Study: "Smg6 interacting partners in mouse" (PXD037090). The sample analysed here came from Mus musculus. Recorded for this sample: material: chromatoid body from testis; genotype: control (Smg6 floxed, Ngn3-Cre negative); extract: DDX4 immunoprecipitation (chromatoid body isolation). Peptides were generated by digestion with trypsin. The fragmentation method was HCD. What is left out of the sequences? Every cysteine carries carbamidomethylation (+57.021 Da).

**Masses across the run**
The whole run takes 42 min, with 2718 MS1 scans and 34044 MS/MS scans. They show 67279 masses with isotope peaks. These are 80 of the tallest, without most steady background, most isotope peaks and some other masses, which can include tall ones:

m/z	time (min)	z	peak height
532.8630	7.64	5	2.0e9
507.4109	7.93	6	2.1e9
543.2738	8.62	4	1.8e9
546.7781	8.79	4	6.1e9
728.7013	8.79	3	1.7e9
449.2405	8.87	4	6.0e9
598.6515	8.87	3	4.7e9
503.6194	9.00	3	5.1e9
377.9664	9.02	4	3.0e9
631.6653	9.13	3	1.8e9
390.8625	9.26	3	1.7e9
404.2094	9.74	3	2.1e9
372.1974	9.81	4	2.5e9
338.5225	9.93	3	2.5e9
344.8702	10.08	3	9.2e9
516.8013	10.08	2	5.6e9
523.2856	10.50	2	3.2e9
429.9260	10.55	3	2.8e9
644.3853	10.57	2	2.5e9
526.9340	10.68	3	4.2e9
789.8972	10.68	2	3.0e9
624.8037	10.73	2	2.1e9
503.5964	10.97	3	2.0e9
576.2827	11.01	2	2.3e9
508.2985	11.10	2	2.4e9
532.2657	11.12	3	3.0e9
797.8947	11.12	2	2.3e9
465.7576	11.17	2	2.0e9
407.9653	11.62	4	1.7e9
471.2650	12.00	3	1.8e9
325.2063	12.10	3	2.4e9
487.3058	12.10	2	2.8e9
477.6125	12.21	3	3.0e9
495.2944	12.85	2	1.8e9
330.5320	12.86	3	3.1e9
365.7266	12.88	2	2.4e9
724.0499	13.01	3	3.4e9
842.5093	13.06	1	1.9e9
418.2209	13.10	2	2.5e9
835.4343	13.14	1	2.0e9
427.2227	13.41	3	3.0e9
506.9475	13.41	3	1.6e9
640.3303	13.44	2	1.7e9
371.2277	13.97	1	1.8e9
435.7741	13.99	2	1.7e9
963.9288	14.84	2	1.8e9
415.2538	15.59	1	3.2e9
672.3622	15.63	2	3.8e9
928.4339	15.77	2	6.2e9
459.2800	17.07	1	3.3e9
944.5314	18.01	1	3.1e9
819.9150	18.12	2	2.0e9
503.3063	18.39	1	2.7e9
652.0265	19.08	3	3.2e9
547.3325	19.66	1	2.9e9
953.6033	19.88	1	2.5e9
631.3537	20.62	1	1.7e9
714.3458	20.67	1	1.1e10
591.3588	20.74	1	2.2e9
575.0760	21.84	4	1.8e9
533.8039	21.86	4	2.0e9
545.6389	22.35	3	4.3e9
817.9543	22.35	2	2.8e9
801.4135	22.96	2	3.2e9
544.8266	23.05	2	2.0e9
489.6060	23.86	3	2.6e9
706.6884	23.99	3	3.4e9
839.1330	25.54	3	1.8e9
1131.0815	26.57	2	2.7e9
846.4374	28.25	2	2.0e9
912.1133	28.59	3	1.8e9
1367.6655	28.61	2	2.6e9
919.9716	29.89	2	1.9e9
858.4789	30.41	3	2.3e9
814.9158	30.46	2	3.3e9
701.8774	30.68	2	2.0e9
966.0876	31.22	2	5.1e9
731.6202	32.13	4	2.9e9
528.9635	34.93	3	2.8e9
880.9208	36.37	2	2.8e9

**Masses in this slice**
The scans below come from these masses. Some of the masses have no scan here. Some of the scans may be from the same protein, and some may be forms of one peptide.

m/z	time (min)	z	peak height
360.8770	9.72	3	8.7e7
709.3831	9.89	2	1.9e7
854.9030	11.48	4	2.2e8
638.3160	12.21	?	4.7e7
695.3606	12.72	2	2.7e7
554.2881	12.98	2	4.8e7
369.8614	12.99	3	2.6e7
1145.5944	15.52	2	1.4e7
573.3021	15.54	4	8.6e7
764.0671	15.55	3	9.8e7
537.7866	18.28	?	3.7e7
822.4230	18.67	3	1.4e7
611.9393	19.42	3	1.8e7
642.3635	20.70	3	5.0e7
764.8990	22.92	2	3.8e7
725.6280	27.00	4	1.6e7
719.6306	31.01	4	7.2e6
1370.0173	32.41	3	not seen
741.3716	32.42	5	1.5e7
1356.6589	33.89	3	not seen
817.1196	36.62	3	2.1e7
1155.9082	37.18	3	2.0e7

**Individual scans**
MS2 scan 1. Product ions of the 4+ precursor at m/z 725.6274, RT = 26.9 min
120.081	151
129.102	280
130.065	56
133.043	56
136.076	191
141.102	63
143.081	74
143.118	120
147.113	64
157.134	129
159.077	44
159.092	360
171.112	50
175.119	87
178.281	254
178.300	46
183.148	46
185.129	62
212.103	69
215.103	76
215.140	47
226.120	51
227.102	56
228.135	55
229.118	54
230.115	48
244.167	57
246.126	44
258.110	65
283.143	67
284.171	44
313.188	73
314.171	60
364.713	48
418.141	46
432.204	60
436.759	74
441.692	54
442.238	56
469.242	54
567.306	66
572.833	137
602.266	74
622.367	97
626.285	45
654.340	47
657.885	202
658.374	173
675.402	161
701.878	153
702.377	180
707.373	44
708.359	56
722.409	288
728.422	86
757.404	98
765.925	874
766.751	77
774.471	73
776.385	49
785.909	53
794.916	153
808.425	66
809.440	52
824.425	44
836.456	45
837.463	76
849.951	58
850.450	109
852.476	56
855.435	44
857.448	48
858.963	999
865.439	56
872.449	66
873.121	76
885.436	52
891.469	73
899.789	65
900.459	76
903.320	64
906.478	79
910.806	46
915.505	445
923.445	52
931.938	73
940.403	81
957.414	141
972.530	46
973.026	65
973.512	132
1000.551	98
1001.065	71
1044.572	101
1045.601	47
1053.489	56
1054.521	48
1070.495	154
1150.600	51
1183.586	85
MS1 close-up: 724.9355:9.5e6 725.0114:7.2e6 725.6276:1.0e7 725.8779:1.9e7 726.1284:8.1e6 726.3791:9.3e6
Peak identities: 147.113 [y1] | 572.833 [y9^2] | 622.367 [y10^2] | 657.885 [y11^2] | 722.409 [y12^2] | 765.925 [y13^2] | 858.963 [y14^2] | 915.505 [y15^2] | 1000.551 [y17^2] | 766.751 [y20^3] | 185.129 [b2] | 313.188 [b3] | 602.266 [b5] | 957.414 [b9] | 1070.495 [b10] | 1183.586 [b11] | 129.102 [y1-H2O] | 757.404 [y13-NH3^2] | 849.951 [y14-H2O^2] | 850.450 [y14-NH3^2] | 157.134 [a2] | 143.118 [int GI-CO] | 171.112 [int GI] | 212.103 [int PN] | 226.120 [int PQ] | 230.115 [int QE-CO] | 258.110 [int QE] | 314.171 [int LEA] | 418.141 [int QEC] | 469.242 [int PNSGI] | 120.081 [immonium F] | 133.043 [immonium C(cam)] | 159.092 [immonium W]
Possible identities:
1. ALQECPNSGILWSEAVFLEARPQRK 0.99

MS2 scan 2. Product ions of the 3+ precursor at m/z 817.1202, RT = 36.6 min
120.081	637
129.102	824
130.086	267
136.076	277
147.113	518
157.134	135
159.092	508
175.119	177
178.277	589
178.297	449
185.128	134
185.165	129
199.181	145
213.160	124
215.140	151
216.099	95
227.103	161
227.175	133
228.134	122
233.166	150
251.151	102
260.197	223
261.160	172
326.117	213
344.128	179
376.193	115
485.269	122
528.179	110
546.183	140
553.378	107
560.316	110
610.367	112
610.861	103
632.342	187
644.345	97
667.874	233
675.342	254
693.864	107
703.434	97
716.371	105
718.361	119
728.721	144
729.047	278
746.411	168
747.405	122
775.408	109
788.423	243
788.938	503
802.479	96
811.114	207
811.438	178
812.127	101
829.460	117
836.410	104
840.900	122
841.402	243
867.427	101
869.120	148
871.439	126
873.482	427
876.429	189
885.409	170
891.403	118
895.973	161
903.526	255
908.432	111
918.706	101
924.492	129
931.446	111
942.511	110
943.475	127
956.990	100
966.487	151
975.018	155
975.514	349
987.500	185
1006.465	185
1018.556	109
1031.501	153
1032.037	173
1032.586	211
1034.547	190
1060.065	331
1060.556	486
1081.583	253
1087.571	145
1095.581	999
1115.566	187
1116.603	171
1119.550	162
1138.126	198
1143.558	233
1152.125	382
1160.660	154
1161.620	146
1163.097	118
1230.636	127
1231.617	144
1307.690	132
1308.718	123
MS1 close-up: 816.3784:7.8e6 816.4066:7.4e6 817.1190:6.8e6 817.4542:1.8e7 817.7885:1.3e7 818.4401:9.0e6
Peak identities: 147.113 [y1] | 260.197 [y2] | 610.367 [y11^2] | 667.874 [y12^2] | 788.938 [y14^2] | 873.482 [b7] | 1230.636 [b10] | 895.973 [b14^2] | 924.492 [b15^2] | 975.018 [b16^2] | 1060.065 [b18^2] | 1095.581 [b19^2] | 1152.125 [b20^2] | 129.102 [y1-H2O] | 130.086 [y1-NH3] | 1081.583 [y19-H2O^2] | 485.269 [b8-NH3^2] | 966.487 [b16-NH3^2] | 811.114 [prec-H2O^3] | 811.438 [prec-NH3^3] | 120.081 [immonium F] | 136.076 [immonium Y] | 975.514 [b16^2 isotope]
Possible identities:
1. LRDFLLDIEDRIYQGTLGAIK 0.99

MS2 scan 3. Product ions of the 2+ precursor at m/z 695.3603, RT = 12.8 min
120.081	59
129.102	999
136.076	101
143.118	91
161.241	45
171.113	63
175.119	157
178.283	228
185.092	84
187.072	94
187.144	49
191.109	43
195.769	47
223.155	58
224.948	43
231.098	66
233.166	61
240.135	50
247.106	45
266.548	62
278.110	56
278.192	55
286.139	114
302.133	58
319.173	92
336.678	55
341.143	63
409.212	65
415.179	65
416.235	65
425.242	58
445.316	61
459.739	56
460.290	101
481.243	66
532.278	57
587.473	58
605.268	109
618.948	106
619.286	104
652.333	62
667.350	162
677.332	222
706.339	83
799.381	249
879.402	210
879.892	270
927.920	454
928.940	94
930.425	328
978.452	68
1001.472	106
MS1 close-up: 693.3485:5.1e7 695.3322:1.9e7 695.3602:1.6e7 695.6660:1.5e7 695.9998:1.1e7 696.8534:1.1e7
Peak identities: 175.119 [y1] | 319.173 [y3] | 605.268 [y6] | 930.425 [y9] | 1001.472 [y10] | 460.290 [b4] | 233.166 [a2] | 120.081 [immonium F]
Possible identities:
1. FLKAPLDGNDSGR 0.90

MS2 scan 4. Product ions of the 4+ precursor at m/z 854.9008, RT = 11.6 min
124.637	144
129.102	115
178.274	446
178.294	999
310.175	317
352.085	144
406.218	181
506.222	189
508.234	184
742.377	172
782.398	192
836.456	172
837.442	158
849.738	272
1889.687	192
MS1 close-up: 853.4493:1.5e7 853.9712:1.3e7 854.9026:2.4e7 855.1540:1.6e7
Peak identities: no assignments
Possible identities: not identified

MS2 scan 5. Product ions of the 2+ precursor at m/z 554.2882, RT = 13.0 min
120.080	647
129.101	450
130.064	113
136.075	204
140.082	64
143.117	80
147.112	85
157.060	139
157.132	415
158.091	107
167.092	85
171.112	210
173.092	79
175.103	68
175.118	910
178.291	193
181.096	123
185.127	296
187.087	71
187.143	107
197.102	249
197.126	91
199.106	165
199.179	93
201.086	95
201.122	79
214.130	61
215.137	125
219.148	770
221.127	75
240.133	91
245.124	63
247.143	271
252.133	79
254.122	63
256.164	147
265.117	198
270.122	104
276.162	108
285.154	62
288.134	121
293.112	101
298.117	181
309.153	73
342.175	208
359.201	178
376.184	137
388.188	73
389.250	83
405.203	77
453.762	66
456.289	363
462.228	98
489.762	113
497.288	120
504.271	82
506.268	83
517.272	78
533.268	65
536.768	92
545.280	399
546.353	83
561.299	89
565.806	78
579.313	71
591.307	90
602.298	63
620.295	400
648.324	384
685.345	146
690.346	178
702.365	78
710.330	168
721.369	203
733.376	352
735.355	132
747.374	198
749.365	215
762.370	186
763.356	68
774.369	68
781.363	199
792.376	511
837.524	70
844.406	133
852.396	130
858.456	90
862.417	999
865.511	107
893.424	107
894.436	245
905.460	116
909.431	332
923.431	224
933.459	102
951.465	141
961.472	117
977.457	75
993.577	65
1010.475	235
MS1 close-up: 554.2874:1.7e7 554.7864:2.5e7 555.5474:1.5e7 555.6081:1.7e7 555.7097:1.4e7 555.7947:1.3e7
Peak identities: 175.118 [y1] | 359.201 [y3] | 506.268 [y4] | 690.346 [y6] | 747.374 [y7] | 894.436 [y8] | 214.130 [b2] | 602.298 [b6] | 749.365 [b7] | 933.459 [b9] | 158.091 [y1-NH3] | 245.124 [y2-NH3] | 342.175 [y3-NH3] | 197.102 [b2-NH3] | 721.369 [a7] | 905.460 [a9] | 545.280 [prec-H2O^2] | 120.080 [immonium F]
Possible identities:
1. GRFGPSFPSR 0.98
Likely also present: EWGSGSDTLR (2+, m/z 554.26): 389.250 [y3] | 504.271 [y4] | 591.307 [y5] | 648.324 [y6] | 735.355 [y7] | 792.376 [y8]

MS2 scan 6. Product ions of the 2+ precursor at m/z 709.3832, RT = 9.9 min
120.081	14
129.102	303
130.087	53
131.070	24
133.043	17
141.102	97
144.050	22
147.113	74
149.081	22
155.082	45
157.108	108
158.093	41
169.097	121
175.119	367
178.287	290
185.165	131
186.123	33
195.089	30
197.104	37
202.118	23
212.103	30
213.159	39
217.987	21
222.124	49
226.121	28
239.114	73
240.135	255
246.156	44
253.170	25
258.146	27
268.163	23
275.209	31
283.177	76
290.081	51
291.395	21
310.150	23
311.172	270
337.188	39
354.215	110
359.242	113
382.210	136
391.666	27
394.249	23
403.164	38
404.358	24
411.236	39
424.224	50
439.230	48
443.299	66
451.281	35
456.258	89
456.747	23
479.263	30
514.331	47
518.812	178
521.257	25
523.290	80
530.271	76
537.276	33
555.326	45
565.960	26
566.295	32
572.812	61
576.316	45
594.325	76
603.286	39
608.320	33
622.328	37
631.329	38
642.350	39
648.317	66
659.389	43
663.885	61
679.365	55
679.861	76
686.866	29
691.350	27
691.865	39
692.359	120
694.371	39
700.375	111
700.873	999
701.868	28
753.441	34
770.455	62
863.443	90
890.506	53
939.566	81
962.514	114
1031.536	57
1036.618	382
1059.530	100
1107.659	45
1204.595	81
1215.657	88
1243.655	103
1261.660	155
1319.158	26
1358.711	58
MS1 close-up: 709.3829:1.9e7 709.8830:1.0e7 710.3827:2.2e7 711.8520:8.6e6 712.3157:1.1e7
Peak identities: 175.119 [y1] | 246.156 [y2] | 359.242 [y3] | 648.317 [y5] | 863.443 [y7] | 962.514 [y8] | 1261.660 [y11] | 631.329 [y11^2] | 456.258 [b4] | 555.326 [b5] | 770.455 [b7] | 1059.530 [b9] | 530.271 [b9^2] | 1243.655 [b11] | 622.328 [b11^2] | 157.108 [y1-H2O] | 158.093 [y1-NH3] | 537.276 [y9-H2O^2] | 197.104 [b2-NH3] | 439.230 [b4-NH3] | 456.747 [b8-H2O^2] | 521.257 [b9-H2O^2] | 1031.536 [a9] | 1215.657 [a11] | 700.375 [prec-H2O^2] | 700.873 [prec-NH3^2] | 403.164 [int CEI] | 133.043 [immonium C(cam)]
Possible identities:
1. RGLEVSKCEIAR 0.99

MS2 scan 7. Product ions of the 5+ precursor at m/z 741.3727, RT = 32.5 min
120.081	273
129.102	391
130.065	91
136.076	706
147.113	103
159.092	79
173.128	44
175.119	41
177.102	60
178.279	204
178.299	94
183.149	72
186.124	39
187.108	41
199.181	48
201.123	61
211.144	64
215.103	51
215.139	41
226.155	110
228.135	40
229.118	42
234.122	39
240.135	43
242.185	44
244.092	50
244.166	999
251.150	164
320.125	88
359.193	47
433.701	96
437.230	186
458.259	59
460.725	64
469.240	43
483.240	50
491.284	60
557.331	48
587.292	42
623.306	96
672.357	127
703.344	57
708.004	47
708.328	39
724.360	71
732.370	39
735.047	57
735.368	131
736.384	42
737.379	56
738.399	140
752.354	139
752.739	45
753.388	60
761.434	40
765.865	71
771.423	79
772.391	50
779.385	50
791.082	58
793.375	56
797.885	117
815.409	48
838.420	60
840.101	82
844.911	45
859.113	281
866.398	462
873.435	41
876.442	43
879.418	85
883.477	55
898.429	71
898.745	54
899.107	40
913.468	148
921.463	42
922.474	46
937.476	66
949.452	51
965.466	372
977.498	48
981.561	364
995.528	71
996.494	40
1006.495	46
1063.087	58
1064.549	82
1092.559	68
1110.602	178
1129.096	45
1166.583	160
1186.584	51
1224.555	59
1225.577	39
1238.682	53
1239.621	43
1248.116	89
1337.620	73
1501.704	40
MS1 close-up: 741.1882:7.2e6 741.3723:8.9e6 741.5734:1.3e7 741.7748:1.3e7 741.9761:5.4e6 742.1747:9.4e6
Peak identities: 147.113 [y1] | 244.166 [y2] | 359.193 [y3] | 458.259 [y4] | 557.331 [y5] | 672.357 [y6] | 771.423 [y7] | 981.561 [y9] | 491.284 [y9^2] | 1110.602 [y10] | 1238.682 [y11] | 1063.087 [y19^2] | 752.739 [y20^3] | 791.082 [y21^3] | 840.101 [y22^3] | 859.113 [y23^3] | 913.468 [y24^3] | 251.150 [b2] | 437.230 [b3] | 623.306 [b4] | 752.354 [b5] | 866.398 [b6] | 433.701 [b6^2] | 965.466 [b7] | 483.240 [b7^2] | 129.102 [y1-H2O] | 226.155 [y2-H2O] | 1224.555 [b20-NH3^2] | 724.360 [a5] | 183.149 [int PL-CO] | 187.108 [int DV-CO] | 211.144 [int PL] | 215.103 [int DV] | 242.185 [int IK] | 244.092 [int EN] | 320.125 [int GFD] | 120.081 [immonium F] | 136.076 [immonium Y] | 159.092 [immonium W]
Possible identities:
1. IHWWENVYGFDMSCIKDVAIKEPLVDVVDPK 0.99

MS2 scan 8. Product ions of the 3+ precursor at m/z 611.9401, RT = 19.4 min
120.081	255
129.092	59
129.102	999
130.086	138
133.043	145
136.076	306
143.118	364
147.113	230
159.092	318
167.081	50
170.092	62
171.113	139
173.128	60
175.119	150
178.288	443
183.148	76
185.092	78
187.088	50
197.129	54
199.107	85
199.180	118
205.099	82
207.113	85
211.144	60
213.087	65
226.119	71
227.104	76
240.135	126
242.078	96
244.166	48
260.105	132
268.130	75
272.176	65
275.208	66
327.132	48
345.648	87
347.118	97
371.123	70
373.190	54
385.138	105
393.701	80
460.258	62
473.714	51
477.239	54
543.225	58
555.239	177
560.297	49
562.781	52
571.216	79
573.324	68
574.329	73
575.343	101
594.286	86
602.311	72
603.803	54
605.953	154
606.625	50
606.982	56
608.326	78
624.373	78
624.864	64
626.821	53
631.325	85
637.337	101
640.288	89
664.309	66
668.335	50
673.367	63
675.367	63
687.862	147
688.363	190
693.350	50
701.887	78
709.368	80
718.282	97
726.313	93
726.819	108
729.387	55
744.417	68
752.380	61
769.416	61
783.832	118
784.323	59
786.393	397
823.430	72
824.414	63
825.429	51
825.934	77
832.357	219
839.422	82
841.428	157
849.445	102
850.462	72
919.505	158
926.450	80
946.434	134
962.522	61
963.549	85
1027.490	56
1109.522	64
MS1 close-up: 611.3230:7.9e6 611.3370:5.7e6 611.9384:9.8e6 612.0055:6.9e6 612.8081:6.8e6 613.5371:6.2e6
Peak identities: 147.113 [y1] | 244.166 [y2] | 560.297 [y4] | 786.393 [y6] | 393.701 [y6^2] | 946.434 [y7] | 473.714 [y7^2] | 640.288 [y9^2] | 726.313 [y11^2] | 783.832 [y12^2] | 832.357 [y13^2] | 171.113 [b2] | 555.239 [b6] | 129.102 [y1-H2O] | 130.086 [y1-NH3] | 143.118 [a2] | 385.138 [int PDGD] | 571.216 [int PDGDW] | 718.282 [int PDGDWF] | 120.081 [immonium F] | 133.043 [immonium C(cam)] | 159.092 [immonium W] | 726.819 [y11^2 isotope]
Possible identities:
1. AVPDGDWFCPECRPK 0.99

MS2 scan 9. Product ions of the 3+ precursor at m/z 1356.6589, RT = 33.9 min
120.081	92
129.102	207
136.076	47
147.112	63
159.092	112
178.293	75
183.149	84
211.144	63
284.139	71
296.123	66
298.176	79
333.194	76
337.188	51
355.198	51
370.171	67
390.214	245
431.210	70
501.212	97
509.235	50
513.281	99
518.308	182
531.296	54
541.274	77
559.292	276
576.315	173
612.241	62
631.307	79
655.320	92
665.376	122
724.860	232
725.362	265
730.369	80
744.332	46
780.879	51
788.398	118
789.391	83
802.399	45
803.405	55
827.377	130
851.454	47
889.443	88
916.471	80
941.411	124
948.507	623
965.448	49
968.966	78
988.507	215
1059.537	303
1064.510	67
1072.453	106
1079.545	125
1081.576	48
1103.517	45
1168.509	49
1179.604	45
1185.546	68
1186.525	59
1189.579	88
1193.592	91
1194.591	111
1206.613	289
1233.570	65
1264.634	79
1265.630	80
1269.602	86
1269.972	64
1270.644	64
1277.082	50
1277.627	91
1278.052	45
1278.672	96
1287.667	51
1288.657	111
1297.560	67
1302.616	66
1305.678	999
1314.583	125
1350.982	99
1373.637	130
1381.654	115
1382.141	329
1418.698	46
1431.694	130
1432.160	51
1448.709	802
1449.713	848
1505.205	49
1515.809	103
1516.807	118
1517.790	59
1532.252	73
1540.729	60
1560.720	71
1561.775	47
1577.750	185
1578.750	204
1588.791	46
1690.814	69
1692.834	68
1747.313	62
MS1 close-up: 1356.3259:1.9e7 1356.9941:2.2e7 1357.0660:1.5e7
Peak identities: 147.112 [y1] | 333.194 [y2] | 390.214 [y3] | 518.308 [y4] | 665.376 [y5] | 851.454 [y6] | 948.507 [y7] | 1079.545 [y8] | 1193.592 [y9] | 1264.634 [y10] | 1448.709 [y12] | 724.860 [y12^2] | 1577.750 [y13] | 789.391 [y13^2] | 1690.814 [y14] | 1233.570 [y21^2] | 1277.082 [y22^2] | 1382.141 [y24^2] | 1431.694 [y25^2] | 1505.205 [y26^2] | 1540.729 [y27^2] | 576.315 [b5] | 337.188 [b6^2] | 788.398 [b7] | 889.443 [b8] | 988.507 [b9] | 1059.537 [b10] | 1206.613 [b11] | 1305.678 [b12] | 1515.809 [b14] | 1189.579 [b22^2] | 1560.720 [b29^2] | 129.102 [y1-H2O] | 780.879 [y13-NH3^2] | 1373.637 [y24-NH3^2] | 559.292 [b5-NH3] | 1287.667 [b12-H2O] | 1288.657 [b12-NH3] | 1350.982 [prec-NH3^3] | 183.149 [int PI-CO] | 211.144 [int PI] | 284.139 [int PW] | 298.176 [int PIS] | 355.198 [int PISG] | 370.171 [int PSAN] | 431.210 [int PWF] | 501.212 [int PSANM] | 541.274 [int PISGW] | 631.307 [int PDTVAF] | 802.399 [int PWFKGW] | 120.081 [immonium F] | 136.076 [immonium Y] | 159.092 [immonium W] | 725.362 [y12^2 isotope] | 1194.591 [y9 isotope] | 1265.630 [y10 isotope] | 1449.713 [y12 isotope] | 1516.807 [b14 isotope] | 1578.750 [y13 isotope]
Possible identities:
1. KIGYNPDTVAFVPISGWN(+0.98)GDNMLEPSANMPWFKGWK 0.60
2. KIGYNPDTVAFVPISGWNGDN(+0.98)MLEPSANMPWFKGWK 0.30
Too few site-determining ions to place the modification firmly.

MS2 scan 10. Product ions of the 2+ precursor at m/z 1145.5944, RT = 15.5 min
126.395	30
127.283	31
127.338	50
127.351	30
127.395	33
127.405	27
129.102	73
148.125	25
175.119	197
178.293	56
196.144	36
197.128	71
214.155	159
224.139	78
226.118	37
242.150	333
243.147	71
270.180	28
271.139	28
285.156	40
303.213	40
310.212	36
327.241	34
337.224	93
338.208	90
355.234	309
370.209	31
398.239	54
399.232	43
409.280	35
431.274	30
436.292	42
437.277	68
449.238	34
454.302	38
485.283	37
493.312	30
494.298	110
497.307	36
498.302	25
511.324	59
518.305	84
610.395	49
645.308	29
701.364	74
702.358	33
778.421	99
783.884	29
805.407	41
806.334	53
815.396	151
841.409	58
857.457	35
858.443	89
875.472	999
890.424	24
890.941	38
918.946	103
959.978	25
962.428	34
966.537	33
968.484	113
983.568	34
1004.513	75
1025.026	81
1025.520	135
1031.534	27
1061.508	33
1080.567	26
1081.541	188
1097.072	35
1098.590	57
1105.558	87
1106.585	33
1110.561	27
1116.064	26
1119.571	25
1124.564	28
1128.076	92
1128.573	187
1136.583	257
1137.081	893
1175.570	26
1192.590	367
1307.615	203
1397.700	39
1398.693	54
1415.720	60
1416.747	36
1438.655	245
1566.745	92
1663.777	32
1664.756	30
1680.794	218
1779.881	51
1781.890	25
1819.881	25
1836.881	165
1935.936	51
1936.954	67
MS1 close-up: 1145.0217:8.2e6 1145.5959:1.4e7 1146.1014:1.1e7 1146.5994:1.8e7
Peak identities: 175.119 [y1] | 303.213 [y2] | 431.274 [y3] | 518.305 [y4] | 778.421 [y6] | 875.472 [y7] | 1004.513 [y8] | 1105.558 [y9] | 1192.590 [y10] | 1307.615 [y11] | 1438.655 [y12] | 1566.745 [y13] | 783.884 [y13^2] | 1680.794 [y14] | 1779.881 [y15] | 890.424 [y15^2] | 1836.881 [y16] | 918.946 [y16^2] | 1935.936 [y17] | 968.484 [y17^2] | 1025.026 [y18^2] | 242.150 [b2] | 355.234 [b3] | 454.302 [b4] | 511.324 [b5] | 610.395 [b6] | 983.568 [b9] | 1098.590 [b10] | 1415.720 [b13] | 805.407 [b15^2] | 857.457 [y7-H2O] | 858.443 [y7-NH3] | 1175.570 [y10-NH3] | 645.308 [y11-H2O^2] | 1663.777 [y14-NH3] | 1819.881 [y16-NH3] | 959.978 [y17-NH3^2] | 224.139 [b2-H2O] | 337.224 [b3-H2O] | 338.208 [b3-NH3] | 436.292 [b4-H2O] | 437.277 [b4-NH3] | 493.312 [b5-H2O] | 494.298 [b5-NH3] | 966.537 [b9-NH3] | 1080.567 [b10-H2O] | 1397.700 [b13-H2O] | 1398.693 [b13-NH3] | 214.155 [a2] | 327.241 [a3] | 1136.583 [prec-H2O^2] | 1137.081 [prec-NH3^2] | 270.180 [int IVG] | 271.139 [int GVN] | 370.209 [int VGVN] | 399.232 [int GVNK] | 701.364 [int PPYSQK] | 1025.520 [y18^2 isotope] | 1936.954 [y17 isotope]
Possible identities:
1. QLIVGVNKMDSTEPPYSQKR 0.99

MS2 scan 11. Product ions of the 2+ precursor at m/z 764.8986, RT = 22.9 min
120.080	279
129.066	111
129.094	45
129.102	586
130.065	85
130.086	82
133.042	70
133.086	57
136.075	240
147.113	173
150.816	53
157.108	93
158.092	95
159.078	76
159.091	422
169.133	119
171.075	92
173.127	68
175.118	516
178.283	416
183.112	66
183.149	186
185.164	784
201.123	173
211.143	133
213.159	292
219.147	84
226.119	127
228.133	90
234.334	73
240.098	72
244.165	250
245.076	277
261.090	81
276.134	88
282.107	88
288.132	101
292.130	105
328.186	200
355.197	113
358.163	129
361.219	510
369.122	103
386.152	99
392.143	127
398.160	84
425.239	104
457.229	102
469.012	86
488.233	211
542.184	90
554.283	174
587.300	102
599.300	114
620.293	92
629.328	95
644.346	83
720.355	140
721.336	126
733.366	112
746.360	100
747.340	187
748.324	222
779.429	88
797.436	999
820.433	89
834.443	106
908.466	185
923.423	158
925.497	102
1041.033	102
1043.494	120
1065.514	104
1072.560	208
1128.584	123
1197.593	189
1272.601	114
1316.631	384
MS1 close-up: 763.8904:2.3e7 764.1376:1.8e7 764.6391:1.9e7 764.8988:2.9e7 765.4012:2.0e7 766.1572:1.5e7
Peak identities: no assignments
Possible identities: no reliable match

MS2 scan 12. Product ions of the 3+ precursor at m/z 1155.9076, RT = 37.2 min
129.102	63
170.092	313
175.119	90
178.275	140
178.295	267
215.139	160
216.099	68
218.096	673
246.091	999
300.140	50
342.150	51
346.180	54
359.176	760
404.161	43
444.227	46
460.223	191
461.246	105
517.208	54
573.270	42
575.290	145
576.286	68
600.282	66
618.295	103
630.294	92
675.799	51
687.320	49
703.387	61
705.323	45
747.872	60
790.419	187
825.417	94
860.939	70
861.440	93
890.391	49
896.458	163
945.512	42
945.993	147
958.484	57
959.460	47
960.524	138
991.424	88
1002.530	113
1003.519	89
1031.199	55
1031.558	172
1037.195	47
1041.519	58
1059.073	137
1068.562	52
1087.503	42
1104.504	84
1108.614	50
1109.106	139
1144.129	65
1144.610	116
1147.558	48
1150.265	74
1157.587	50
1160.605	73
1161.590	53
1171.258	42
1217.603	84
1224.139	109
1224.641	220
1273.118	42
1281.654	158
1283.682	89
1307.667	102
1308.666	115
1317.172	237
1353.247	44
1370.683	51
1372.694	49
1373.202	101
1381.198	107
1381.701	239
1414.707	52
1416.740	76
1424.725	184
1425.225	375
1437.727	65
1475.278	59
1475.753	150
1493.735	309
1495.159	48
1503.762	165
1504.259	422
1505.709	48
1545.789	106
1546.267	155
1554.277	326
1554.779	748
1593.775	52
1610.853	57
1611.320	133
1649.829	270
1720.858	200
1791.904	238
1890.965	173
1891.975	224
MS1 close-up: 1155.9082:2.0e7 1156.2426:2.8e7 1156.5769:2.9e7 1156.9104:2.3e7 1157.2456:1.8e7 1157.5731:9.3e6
Peak identities: 175.119 [y1] | 461.246 [y4] | 575.290 [y5] | 703.387 [y6] | 790.419 [y7] | 960.524 [y9] | 1031.558 [y10] | 1160.605 [y11] | 1307.667 [y12] | 1493.735 [y14] | 1649.829 [y16] | 825.417 [y16^2] | 1720.858 [y17] | 860.939 [y17^2] | 1791.904 [y18] | 896.458 [y18^2] | 1890.965 [y19] | 945.993 [y19^2] | 1002.530 [y20^2] | 1059.073 [y21^2] | 1108.614 [y22^2] | 1144.129 [y23^2] | 1224.139 [y24^2] | 1281.654 [y25^2] | 1317.172 [y26^2] | 1381.198 [y27^2] | 1424.725 [y28^2] | 1503.762 [y30^2] | 1554.277 [y31^2] | 246.091 [b2] | 359.176 [b3] | 460.223 [b4] | 618.295 [b6] | 705.323 [b7] | 444.227 [y4-NH3] | 1308.666 [y26-NH3^2] | 1372.694 [y27-NH3^2] | 342.150 [b3-NH3] | 600.282 [b6-H2O] | 687.320 [b7-H2O] | 218.096 [a2] | 215.139 [int IT] | 216.099 [int SQ] | 346.180 [int MIT] | 861.440 [y17^2 isotope] | 1224.641 [y24^2 isotope] | 1373.202 [y27-NH3^2 isotope] | 1381.701 [y27^2 isotope] | 1425.225 [y28^2 isotope] | 1504.259 [y30^2 isotope] | 1554.779 [y31^2 isotope] | 1891.975 [y19 isotope]
Possible identities:
1. NMITGTSQADCAVLIVAAGVGEFEAGISKNGQTR 0.99

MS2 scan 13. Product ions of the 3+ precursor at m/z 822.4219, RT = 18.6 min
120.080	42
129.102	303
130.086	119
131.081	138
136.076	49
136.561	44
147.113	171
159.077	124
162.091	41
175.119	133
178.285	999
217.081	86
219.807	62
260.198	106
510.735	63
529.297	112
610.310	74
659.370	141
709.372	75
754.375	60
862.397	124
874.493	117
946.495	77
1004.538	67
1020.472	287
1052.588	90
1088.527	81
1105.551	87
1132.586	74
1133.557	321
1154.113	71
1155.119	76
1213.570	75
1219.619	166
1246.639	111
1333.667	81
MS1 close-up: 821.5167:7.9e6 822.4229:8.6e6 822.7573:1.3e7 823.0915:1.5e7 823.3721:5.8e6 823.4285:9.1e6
Peak identities: 147.113 [y1] | 260.198 [y2] | 659.370 [y6] | 874.493 [y8] | 1132.586 [y10] | 1219.619 [y11] | 610.310 [y11^2] | 1154.113 [y20^2] | 159.077 [b2] | 1020.472 [b9] | 510.735 [b9^2] | 1133.557 [b10] | 1246.639 [b11] | 1333.667 [b12] | 129.102 [y1-H2O] | 130.086 [y1-NH3] | 1088.527 [y19-H2O^2] | 131.081 [a2] | 217.081 [int SE] | 136.076 [immonium Y]
Possible identities:
1. SALENGRYELLSEESKENGVIK 0.90

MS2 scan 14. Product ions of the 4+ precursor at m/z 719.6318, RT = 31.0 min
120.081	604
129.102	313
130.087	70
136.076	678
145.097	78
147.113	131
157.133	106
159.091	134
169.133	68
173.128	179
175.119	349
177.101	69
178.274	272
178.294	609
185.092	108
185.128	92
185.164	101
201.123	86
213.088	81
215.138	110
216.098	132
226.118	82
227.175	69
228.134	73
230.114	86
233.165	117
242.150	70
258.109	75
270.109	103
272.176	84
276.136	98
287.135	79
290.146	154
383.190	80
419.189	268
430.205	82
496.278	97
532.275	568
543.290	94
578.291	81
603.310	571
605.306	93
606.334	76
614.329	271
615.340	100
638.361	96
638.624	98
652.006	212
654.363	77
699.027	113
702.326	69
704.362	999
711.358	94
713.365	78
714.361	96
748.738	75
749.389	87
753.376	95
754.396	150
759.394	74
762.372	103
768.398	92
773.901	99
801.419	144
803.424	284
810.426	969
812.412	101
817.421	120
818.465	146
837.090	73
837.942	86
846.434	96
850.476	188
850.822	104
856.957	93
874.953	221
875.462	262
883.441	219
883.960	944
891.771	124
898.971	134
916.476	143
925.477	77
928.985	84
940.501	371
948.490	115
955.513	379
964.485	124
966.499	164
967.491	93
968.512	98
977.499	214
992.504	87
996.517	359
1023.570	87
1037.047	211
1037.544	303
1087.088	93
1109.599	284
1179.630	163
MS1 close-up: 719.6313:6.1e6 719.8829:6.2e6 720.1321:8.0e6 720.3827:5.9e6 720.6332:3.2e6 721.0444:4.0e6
Peak identities: 175.119 [y1] | 290.146 [y2] | 419.189 [y3] | 532.275 [y4] | 603.310 [y5] | 704.362 [y6] | 803.424 [y7] | 966.499 [y8] | 810.426 [y14^2] | 883.960 [y15^2] | 940.501 [y16^2] | 430.205 [b3] | 543.290 [b4] | 614.329 [b5] | 883.441 [b8] | 996.517 [b9] | 1109.599 [b10] | 898.971 [b16^2] | 955.513 [b17^2] | 1037.047 [b18^2] | 948.490 [y8-H2O] | 753.376 [y13-NH3^2] | 801.419 [y14-H2O^2] | 874.953 [y15-H2O^2] | 226.118 [b2-H2O] | 157.133 [int LA-CO] | 173.128 [int VT-CO] | 185.092 [int PD-CO] | 185.128 [int LA] | 201.123 [int VT] | 213.088 [int PD] | 215.138 [int TL] | 227.175 [int LI] | 270.109 [int PDG] | 383.190 [int PDGL] | 496.278 [int PDGLI] | 120.081 [immonium F] | 136.076 [immonium Y] | 159.091 [immonium W] | 875.462 [y15-H2O^2 isotope] | 1037.544 [b18^2 isotope]
Possible identities:
1. DKWLAPDGLIFPDRATLYVTAIEDR 0.99

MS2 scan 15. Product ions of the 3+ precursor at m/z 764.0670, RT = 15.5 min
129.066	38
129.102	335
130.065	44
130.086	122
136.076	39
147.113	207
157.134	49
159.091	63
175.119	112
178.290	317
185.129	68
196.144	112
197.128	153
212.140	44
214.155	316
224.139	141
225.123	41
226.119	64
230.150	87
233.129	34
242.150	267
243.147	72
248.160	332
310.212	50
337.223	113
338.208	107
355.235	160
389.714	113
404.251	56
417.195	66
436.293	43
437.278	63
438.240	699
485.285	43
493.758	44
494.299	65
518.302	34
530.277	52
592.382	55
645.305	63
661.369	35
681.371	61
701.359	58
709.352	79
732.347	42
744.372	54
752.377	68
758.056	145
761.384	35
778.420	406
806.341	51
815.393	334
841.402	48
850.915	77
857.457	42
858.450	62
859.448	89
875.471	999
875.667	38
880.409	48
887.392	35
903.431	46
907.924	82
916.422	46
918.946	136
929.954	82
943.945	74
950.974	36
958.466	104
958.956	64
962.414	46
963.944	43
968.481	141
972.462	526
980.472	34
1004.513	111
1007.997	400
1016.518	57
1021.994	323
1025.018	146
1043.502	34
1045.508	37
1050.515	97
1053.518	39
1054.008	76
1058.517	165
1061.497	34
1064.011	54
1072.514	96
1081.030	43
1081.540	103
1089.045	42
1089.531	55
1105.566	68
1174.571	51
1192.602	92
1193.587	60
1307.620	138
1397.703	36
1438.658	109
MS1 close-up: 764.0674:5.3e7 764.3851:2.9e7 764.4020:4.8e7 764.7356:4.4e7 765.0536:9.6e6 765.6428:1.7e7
The same neutral mass as scan 10, in a different charge state and at about the same time. Shared peaks include scan 10's y8, y9, y10, y11, y12, y16^2, y17^2 and y18^2.
Peak identities: 175.119 [y1] | 518.302 [y4] | 681.371 [y5] | 778.420 [y6] | 389.714 [y6^2] | 875.471 [y7] | 438.240 [y7^2] | 1004.513 [y8] | 1105.566 [y9] | 1192.602 [y10] | 1307.620 [y11] | 1438.658 [y12] | 918.946 [y16^2] | 968.481 [y17^2] | 1025.018 [y18^2] | 242.150 [b2] | 355.235 [b3] | 761.384 [y6-NH3] | 857.457 [y7-H2O] | 858.450 [y7-NH3] | 493.758 [y8-H2O^2] | 1174.571 [y10-H2O] | 645.305 [y11-H2O^2] | 1016.518 [y18-NH3^2] | 224.139 [b2-H2O] | 225.123 [b2-NH3] | 337.223 [b3-H2O] | 338.208 [b3-NH3] | 436.293 [b4-H2O] | 437.278 [b4-NH3] | 494.299 [b5-NH3] | 592.382 [b6-H2O] | 1397.703 [b13-H2O] | 214.155 [a2] | 758.056 [prec-H2O^3] | 243.147 [int NK] | 701.359 [int PPYSQK] | 136.076 [immonium Y]
Possible identities:
1. QLIVGVNKMDSTEPPYSQKR 0.99

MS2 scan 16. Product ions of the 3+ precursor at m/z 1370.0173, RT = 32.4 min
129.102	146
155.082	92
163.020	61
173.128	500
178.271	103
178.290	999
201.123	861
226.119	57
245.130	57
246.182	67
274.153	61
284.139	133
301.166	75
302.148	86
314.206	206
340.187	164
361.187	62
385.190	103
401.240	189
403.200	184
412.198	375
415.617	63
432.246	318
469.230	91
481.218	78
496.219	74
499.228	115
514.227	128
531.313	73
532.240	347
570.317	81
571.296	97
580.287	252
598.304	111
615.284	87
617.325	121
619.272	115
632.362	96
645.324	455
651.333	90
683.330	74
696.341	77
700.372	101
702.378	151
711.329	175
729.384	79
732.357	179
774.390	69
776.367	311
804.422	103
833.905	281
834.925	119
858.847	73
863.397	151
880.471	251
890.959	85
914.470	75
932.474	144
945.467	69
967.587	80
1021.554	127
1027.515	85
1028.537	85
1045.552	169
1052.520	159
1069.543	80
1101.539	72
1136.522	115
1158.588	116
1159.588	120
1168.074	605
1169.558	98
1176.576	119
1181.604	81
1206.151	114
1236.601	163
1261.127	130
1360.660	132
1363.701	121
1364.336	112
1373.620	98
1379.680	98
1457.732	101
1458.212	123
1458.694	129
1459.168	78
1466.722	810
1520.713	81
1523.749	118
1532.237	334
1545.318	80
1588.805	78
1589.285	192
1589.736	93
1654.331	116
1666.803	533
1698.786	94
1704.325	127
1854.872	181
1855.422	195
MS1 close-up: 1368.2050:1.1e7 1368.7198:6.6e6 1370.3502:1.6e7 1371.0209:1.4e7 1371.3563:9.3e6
Peak identities: 246.182 [y2] | 432.246 [y4] | 531.313 [y5] | 632.362 [y6] | 880.471 [y8] | 1052.520 [y10] | 1666.803 [y15] | 833.905 [y15^2] | 1168.074 [y21^2] | 1261.127 [y23^2] | 1466.722 [y26^2] | 1532.237 [y27^2] | 1588.805 [y28^2] | 201.123 [b2] | 314.206 [b3] | 401.240 [b4] | 702.378 [b7] | 932.474 [b9] | 1045.552 [b10] | 1176.576 [b11] | 129.102 [y1-H2O] | 776.367 [y14-H2O^2] | 1457.732 [y26-H2O^2] | 1458.212 [y26-NH3^2] | 1523.749 [y27-NH3^2] | 914.470 [b9-H2O] | 1158.588 [b11-H2O] | 173.128 [a2] | 1364.336 [prec-NH3^3] | 155.082 [int PG] | 245.130 [int IM] | 284.139 [int PW] | 302.148 [int PGF] | 340.187 [int PLE] | 403.200 [int PGFT] | 412.198 [int PWQ] | 469.230 [int PLEE] | 499.228 [int PWQS] | 532.240 [int PGFTE] | 645.324 [int PGFTEI] | 1159.588 [b11-H2O isotope]
Possible identities:
1. TVISPGFTEIMPWQSVPLEESLPTCQKGDTFTVGEVK 0.90

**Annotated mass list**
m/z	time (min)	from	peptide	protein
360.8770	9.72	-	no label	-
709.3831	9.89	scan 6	RGLEVSKCEIAR	Coro1b
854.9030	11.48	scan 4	no label	-
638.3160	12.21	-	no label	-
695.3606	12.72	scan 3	FLKAPLDGNDSGR	Baz1a
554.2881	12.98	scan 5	GRFGPSFPSR	Baz1a
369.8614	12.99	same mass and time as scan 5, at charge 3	GRFGPSFPSR	Baz1a
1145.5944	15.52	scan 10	QLIVGVNKMDSTEPPYSQKR	Eef1a1
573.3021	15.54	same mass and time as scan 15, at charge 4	QLIVGVNKMDSTEPPYSQKR	Eef1a1
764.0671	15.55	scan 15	QLIVGVNKMDSTEPPYSQKR	Eef1a1
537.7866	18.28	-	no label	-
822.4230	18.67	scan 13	SALENGRYELLSEESKENGVIK	Baz1a
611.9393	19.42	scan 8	AVPDGDWFCPECRPK	Baz1a
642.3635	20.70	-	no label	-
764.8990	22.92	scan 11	no label	-
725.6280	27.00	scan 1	ALQECPNSGILWSEAVFLEARPQRK	Prpf6
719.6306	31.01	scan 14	DKWLAPDGLIFPDRATLYVTAIEDR	Prmt1
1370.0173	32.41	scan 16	TVISPGFTEIMPWQSVPLEESLPTCQKGDTFTVGEVK	Top3b
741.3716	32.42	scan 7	IHWWENVYGFDMSCIKDVAIKEPLVDVVDPK	Prmt1
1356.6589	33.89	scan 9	KIGYNPDTVAFVPISGWN(+0.98)GDNMLEPSANMPWFKGWK (site uncertain)	Eef1a1
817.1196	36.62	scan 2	LRDFLLDIEDRIYQGTLGAIK	Baz1a
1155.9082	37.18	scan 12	NMITGTSQADCAVLIVAAGVGEFEAGISKNGQTR	Eef1a1 (or a close relative)

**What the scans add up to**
- Scans 2, 3, 5, 8 and 13: 5 peptides of Bromodomain adjacent to zinc finger domain protein 1A (Baz1a, O88379). These scans cover residues 981-1001, 1010-1031, 1096-1108, 1185-1199 and 1277-1286 of its 1555 residues.
- Scans 7 and 14: 2 peptides of Protein arginine N-methyltransferase 1 (Prmt1, Q9JIF0). These scans cover residues 182-206 and 213-243 of its 371 residues.
- Scans 9, 10, 12 and 15: 3 peptides of Elongation factor 1-alpha 1 (Eef1a1, P10126). These scans cover residues 101-134, 147-166 and 180-215 of its 462 residues. 1 of the peptides could also come from a close relative.